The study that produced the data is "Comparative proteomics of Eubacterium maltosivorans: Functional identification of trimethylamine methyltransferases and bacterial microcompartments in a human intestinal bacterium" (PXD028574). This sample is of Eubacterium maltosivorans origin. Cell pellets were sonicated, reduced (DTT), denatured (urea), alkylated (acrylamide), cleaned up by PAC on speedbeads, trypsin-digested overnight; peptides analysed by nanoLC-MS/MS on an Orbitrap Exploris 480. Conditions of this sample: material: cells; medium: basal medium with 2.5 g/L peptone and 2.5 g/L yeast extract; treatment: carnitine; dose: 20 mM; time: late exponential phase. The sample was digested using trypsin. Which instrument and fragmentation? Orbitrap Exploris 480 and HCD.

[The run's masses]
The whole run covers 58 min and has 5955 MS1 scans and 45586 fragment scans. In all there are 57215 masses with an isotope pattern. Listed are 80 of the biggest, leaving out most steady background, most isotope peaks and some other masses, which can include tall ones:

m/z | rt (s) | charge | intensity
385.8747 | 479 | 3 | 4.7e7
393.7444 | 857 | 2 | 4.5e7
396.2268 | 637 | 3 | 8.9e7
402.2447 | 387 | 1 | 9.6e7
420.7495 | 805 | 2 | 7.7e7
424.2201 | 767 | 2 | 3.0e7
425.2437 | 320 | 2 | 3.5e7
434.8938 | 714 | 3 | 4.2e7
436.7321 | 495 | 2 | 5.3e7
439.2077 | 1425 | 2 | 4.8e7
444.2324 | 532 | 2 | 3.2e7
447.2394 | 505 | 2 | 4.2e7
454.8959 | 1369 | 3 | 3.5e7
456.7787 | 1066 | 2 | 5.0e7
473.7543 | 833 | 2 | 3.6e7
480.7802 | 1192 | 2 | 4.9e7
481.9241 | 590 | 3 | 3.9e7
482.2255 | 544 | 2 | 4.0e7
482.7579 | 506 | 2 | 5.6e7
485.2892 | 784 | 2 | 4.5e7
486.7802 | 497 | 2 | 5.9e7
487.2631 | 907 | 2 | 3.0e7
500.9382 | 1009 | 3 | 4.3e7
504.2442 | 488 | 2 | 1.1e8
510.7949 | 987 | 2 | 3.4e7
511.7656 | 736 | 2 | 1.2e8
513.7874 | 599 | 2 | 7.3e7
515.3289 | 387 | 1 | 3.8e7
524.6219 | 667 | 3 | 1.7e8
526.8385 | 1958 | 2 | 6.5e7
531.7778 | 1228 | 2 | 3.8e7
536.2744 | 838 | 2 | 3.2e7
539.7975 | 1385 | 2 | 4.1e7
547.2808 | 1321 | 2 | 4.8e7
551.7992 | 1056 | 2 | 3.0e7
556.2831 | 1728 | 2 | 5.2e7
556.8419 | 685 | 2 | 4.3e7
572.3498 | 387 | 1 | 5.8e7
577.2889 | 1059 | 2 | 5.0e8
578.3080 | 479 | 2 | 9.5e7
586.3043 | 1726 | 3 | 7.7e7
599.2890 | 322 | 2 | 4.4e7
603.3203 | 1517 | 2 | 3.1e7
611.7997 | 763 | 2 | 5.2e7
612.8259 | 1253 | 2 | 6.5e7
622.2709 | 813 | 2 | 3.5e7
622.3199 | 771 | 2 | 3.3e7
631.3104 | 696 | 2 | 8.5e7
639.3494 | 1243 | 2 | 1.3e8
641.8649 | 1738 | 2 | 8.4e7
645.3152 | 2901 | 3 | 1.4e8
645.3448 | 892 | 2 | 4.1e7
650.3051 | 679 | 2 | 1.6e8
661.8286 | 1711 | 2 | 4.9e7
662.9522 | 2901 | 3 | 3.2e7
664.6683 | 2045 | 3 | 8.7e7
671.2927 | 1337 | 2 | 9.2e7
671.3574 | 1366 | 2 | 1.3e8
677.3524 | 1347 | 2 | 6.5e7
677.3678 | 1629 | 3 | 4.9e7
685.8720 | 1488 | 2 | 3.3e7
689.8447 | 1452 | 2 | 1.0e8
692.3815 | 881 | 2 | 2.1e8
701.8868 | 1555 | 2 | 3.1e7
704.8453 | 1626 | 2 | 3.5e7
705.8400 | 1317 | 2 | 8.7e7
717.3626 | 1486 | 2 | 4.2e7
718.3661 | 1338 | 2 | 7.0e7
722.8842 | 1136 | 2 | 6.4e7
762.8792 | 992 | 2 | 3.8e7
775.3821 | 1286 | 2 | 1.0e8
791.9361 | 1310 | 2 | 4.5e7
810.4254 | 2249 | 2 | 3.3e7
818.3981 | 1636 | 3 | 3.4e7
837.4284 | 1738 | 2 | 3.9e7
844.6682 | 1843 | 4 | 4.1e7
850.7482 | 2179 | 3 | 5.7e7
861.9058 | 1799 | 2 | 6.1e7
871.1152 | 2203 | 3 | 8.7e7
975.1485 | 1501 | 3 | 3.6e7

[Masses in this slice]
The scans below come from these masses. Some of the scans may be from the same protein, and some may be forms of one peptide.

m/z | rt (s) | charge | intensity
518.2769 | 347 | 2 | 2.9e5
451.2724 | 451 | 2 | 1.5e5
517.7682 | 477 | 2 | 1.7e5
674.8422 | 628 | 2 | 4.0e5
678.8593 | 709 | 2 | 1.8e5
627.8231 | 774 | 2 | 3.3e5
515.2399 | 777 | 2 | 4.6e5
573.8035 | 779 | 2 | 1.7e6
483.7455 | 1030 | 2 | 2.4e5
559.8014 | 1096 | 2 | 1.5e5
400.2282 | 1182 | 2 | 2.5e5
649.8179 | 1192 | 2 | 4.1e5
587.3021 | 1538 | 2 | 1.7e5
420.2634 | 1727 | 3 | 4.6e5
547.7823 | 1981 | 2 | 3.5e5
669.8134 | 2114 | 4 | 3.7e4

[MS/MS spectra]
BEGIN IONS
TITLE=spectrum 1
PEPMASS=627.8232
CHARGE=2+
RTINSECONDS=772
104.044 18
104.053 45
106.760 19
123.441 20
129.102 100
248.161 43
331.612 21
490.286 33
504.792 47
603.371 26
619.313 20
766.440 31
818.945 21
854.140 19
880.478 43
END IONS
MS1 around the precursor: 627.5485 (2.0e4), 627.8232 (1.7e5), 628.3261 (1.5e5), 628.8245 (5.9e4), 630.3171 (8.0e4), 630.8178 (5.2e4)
Assignment: MDKNYIIETK
Chance of being right: 99%
From: ABC transporter ATP-binding protein (CPZ25_019670, A0A4P9CES2)
Marked peaks:
mz,ion
248.161,y2 +TK
490.286,y4 +IE
603.371,y5 +I
766.440,y6 +Y
880.478,y7 +N
504.792,y8++ +K
129.102,y1-H2O
619.313,p-NH3++
104.053,imm. M

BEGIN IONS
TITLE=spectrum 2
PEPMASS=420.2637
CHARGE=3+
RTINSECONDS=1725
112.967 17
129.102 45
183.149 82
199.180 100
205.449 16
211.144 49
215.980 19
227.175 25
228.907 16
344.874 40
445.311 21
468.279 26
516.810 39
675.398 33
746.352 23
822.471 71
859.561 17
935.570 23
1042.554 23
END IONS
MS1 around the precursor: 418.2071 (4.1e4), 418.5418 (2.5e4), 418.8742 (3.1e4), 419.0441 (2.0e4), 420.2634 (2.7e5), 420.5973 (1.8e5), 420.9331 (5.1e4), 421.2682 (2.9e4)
Assignment: ILPLFTEAVKK
Chance of being right: 99%
From: Electron transfer flavoprotein subunit alpha/FixB family protein (CPZ25_015220, A0A4P9CCM2)
Marked peaks:
mz,ion
445.311,y4
675.398,y6 +TE
822.471,y7 +F
468.279,y8++ +L
516.810,y9++ +P
344.874,y9+++
227.175,b2 +IL
129.102,y1-H2O
199.180,a2
183.149,LP-CO internal
211.144,LP internal

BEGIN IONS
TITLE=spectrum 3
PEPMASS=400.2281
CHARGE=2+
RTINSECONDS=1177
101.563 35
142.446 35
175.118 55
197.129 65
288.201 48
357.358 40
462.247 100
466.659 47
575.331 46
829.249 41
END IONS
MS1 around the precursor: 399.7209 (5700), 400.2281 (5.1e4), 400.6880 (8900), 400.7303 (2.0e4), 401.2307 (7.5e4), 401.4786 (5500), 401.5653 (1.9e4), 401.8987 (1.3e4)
Assignment: [-17.0265]-QLLCIAR
Chance of being right: 80%
From: ABC transporter ATP-binding protein (CPZ25_005945, A0A2A5T8S1), if the peptide is right
Marked peaks:
mz,ion
175.118,y1 +R
462.247,y4 +CIA
575.331,y5 +L
197.129,a2

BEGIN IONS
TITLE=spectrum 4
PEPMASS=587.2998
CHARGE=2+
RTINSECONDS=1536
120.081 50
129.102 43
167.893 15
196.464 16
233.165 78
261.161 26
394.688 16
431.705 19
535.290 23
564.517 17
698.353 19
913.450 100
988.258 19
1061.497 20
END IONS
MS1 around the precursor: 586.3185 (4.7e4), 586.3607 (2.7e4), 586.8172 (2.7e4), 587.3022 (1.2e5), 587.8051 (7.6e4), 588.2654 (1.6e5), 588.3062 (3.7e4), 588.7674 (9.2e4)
Assignment: LFSQYSLGMK
Chance of being right: 90%
From: ABC transporter ATP-binding protein (CPZ25_019670, A0A4P9CES2)
Marked peaks:
mz,ion
535.290,y5
698.353,y6 +Y
913.450,y8 +SQ
261.161,b2 +LF
129.102,y1-H2O
233.165,a2
120.081,imm. F

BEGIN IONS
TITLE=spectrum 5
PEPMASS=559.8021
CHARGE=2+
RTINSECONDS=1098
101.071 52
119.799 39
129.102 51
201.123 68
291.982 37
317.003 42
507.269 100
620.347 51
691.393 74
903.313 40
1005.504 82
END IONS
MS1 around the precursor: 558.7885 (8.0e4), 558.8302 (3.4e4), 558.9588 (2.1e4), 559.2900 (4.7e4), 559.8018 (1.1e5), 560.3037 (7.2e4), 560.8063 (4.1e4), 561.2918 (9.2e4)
Assignment: IGQEAIAFNR
Chance of being right: 90%
From: TetR/AcrR family transcriptional regulator (CPZ25_007950, A0A4P9C767)
Marked peaks:
mz,ion
507.269,y4
620.347,y5 +I
691.393,y6 +A
1005.504,y9 +GQE
101.071,imm. Q

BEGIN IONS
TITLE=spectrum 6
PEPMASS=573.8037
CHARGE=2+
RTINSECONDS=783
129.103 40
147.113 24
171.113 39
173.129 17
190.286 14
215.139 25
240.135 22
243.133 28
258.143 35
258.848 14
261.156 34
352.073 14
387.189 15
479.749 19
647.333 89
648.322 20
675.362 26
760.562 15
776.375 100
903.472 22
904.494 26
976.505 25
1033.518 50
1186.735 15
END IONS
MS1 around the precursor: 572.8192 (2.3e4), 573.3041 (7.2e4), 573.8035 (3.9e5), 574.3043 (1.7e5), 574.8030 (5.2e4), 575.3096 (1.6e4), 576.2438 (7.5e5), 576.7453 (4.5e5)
Assignment: LGSLEGSEINK
Chance of being right: 99%
From: Tyrosine--tRNA ligase (tyrS, A0A4P9C8D3)
Marked peaks:
mz,ion
147.113,y1 +K
261.156,y2 +N
647.333,y6
776.375,y7 +E
976.505,y9 +SL
1033.518,y10 +G
171.113,b2 +LG
258.143,b3 +S
129.103,y1-H2O
479.749,y9-H2O++
240.135,b3-H2O
215.139,LE-CO internal
243.133,LE internal
387.189,GSLE internal

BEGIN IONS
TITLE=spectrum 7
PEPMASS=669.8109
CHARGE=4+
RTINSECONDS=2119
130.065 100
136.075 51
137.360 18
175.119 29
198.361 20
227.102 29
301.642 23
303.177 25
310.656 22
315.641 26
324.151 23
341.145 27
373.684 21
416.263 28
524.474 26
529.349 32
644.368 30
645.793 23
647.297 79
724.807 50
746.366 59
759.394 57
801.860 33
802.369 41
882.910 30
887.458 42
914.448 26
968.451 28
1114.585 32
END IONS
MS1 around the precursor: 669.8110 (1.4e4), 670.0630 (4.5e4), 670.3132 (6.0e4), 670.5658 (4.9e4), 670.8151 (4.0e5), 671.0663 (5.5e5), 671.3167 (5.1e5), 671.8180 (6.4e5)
Assignment: no peptide assigned

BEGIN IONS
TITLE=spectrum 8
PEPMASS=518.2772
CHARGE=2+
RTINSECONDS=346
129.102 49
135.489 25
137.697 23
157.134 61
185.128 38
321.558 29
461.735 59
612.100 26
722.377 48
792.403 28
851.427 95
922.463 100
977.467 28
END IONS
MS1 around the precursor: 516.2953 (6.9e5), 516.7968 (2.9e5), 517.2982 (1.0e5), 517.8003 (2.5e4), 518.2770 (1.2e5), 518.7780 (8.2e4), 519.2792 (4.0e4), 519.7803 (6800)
Assignment: IAENGEKFK
Chance of being right: 90%
From: Tyrosine--tRNA ligase (tyrS, A0A4P9C8D3)
Marked peaks:
mz,ion
722.377,y6
851.427,y7 +E
922.463,y8 +A
461.735,y8++
185.128,b2 +IA
129.102,y1-H2O
157.134,a2

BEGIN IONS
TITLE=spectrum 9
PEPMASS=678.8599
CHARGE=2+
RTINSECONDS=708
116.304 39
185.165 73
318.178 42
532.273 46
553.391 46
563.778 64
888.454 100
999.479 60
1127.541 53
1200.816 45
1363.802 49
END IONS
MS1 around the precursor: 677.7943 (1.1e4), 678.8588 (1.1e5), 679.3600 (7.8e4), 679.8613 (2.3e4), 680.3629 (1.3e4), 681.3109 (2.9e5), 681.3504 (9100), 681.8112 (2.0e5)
Assignment: LVQQGGIEVDGNK
Chance of being right: 90%
From: Tyrosine--tRNA ligase (tyrS, A0A4P9C8D3)
Marked peaks:
mz,ion
318.178,y3 +GNK
532.273,y5 +VD
888.454,y9
999.479,y10-NH3
1127.541,y11-NH3
563.778,y11-H2O++
185.165,a2

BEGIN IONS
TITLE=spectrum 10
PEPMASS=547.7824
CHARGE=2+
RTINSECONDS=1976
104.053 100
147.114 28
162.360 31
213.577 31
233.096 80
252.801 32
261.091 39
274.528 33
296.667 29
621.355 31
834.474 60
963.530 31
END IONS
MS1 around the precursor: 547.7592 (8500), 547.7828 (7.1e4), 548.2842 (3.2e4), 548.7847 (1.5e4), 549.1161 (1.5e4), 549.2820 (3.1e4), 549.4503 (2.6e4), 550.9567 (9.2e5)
Assignment: MENVFDVLK
Chance of being right: 99%
From: Tyrosine--tRNA ligase (tyrS, A0A4P9C8D3)
Marked peaks:
mz,ion
147.114,y1 +K
621.355,y5
834.474,y7 +NV
963.530,y8 +E
261.091,b2 +ME
233.096,a2
104.053,imm. M

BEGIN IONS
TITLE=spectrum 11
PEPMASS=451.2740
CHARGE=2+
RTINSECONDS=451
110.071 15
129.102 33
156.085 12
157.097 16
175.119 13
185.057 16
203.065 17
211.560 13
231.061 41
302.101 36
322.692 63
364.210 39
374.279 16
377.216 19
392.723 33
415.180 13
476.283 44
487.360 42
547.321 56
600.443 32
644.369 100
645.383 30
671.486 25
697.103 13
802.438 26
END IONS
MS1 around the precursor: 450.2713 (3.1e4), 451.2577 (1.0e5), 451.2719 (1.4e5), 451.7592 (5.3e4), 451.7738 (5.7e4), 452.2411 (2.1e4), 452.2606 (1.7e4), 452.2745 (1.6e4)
Assignment: DDAIIVKK
Chance of being right: 90%
From: Tyrosine--tRNA ligase (tyrS, A0A4P9C8D3)
Marked peaks:
mz,ion
374.279,y3 +VKK
487.360,y4 +I
600.443,y5 +I
671.486,y6 +A
231.061,b2 +DD
302.101,b3 +A
415.180,b4 +I
129.102,y1-H2O
203.065,a2

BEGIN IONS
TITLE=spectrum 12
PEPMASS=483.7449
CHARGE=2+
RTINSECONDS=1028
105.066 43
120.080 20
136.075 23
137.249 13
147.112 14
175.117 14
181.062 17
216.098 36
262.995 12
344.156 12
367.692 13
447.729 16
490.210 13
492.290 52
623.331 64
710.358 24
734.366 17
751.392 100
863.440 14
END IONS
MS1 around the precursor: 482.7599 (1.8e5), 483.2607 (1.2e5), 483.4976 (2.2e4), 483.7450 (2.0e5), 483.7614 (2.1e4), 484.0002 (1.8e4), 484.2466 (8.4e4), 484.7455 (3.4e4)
Assignment: SQQMGFIR
Chance of being right: 99%
From: tRNA-specific adenosine deaminase (tadA, A0A4P9C608)
Marked peaks:
mz,ion
175.117,y1 +R
492.290,y4 +GFI
623.331,y5 +M
751.392,y6 +Q
216.098,b2 +SQ
344.156,b3 +Q
734.366,y6-NH3
367.692,y6-NH3++
120.080,imm. F

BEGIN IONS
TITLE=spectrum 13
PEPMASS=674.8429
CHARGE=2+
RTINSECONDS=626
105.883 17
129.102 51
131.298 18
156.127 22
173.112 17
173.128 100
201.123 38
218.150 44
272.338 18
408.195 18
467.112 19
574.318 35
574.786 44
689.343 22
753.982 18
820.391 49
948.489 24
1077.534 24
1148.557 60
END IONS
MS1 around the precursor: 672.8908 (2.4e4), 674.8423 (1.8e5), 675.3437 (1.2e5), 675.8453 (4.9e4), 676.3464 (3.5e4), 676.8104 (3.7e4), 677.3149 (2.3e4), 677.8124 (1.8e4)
Assignment: TVAEKMDIQDAK
Chance of being right: 99%
From: Electron transfer flavoprotein subunit alpha/FixB family protein (CPZ25_015220, A0A4P9CCM2)
Marked peaks:
mz,ion
218.150,y2 +AK
574.318,y5 +IQD
689.343,y6 +D
820.391,y7 +M
948.489,y8 +K
1077.534,y9 +E
1148.557,y10 +A
574.786,y10++
201.123,b2 +TV
129.102,y1-H2O
173.128,a2

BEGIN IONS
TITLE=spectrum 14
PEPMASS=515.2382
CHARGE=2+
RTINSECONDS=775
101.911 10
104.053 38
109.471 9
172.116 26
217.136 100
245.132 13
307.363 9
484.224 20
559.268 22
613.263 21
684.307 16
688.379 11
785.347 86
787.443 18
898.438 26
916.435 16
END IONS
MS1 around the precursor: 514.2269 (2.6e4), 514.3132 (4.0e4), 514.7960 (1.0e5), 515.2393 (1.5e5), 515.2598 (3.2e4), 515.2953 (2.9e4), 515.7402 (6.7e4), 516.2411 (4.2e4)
Assignment: MLTAEC[+71.0371]YK
Chance of being right: 75%
From: Tyrosine--tRNA ligase (tyrS, A0A4P9C8D3), if the peptide is right
Marked peaks:
mz,ion
484.224,y3 +C[+71.0371]YK
613.263,y4 +E
684.307,y5 +A
785.347,y6 +T
898.438,y7 +L
245.132,b2 +ML
217.136,a2
104.053,imm. M

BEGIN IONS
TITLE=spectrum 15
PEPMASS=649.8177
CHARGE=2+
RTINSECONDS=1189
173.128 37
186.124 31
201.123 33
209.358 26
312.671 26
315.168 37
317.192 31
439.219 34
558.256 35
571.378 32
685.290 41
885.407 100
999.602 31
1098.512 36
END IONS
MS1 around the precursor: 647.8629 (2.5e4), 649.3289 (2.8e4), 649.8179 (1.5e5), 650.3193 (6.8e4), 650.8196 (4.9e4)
Assignment: LSNVTVMDYEK
Chance of being right: 99%
From: 4Fe-4S dicluster domain-containing protein (CPZ25_002025, A0A4P9C427)
Marked peaks:
mz,ion
439.219,y3 +YEK
685.290,y5 +MD
885.407,y7 +TV
1098.512,y9 +NV
201.123,b2 +LS
315.168,b3 +N
173.128,a2

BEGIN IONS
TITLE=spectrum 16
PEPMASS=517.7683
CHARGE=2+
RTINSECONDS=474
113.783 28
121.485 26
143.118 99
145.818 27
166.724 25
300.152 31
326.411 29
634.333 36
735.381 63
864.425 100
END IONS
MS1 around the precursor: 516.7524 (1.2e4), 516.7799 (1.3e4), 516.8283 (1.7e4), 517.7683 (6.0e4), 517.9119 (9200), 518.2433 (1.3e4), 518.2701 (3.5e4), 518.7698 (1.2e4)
Assignment: GIETEAMKR
Chance of being right: 90%
From: Phosphomethylpyrimidine synthase (thiC, A0A4P9C6L4)
Marked peaks:
mz,ion
634.333,y5
735.381,y6 +T
864.425,y7 +E
300.152,b3 +GIE
143.118,a2

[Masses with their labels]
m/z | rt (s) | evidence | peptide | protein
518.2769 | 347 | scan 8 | IAENGEKFK | tyrS
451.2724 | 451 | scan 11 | DDAIIVKK | tyrS
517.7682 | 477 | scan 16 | GIETEAMKR | thiC
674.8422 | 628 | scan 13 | TVAEKMDIQDAK | Electron transfer flavoprotein subunit alpha/FixB family protein (A0A4P9CCM2)
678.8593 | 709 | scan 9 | LVQQGGIEVDGNK | tyrS
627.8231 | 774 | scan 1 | MDKNYIIETK | ABC transporter ATP-binding protein (A0A4P9CES2)
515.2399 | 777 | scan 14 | MLTAEC[+71.0371]YK (uncertain) | tyrS, if the peptide is right
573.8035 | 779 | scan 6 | LGSLEGSEINK | tyrS
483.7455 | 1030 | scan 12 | SQQMGFIR | tadA
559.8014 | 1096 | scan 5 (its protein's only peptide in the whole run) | IGQEAIAFNR | TetR/AcrR family transcriptional regulator (A0A4P9C767) (rests on one peptide)
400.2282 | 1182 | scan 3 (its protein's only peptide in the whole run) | [-17.0265]-QLLCIAR (uncertain) | ABC transporter ATP-binding protein (A0A2A5T8S1), if the peptide is right (rests on one peptide)
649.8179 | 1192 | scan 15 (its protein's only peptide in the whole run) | LSNVTVMDYEK | 4Fe-4S dicluster domain-containing protein (A0A4P9C427) (rests on one peptide)
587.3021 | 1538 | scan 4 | LFSQYSLGMK | ABC transporter ATP-binding protein (A0A4P9CES2)
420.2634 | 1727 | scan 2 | ILPLFTEAVKK | Electron transfer flavoprotein subunit alpha/FixB family protein (A0A4P9CCM2)
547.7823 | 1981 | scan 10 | MENVFDVLK | tyrS
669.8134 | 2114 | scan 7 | unassigned | -

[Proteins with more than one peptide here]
- Scans 1 and 4: 2 peptides of ABC transporter ATP-binding protein (CPZ25_019670, A0A4P9CES2). These scans cover residues 1-10 and 131-140 of its 308 residues.
- Scans 2 and 13: 2 peptides of Electron transfer flavoprotein subunit alpha/FixB family protein (CPZ25_015220, A0A4P9CCM2). These scans cover residues 204-215 and 321-331 of its 336 residues.
- Scans 6, 8, 9, 10 and 11: 5 peptides of Tyrosine--tRNA ligase (tyrS, A0A4P9C8D3). These scans cover residues 1-9, 95-103, 279-289, 363-375 and 390-397 of its 408 residues. Scan 14 may belong here too.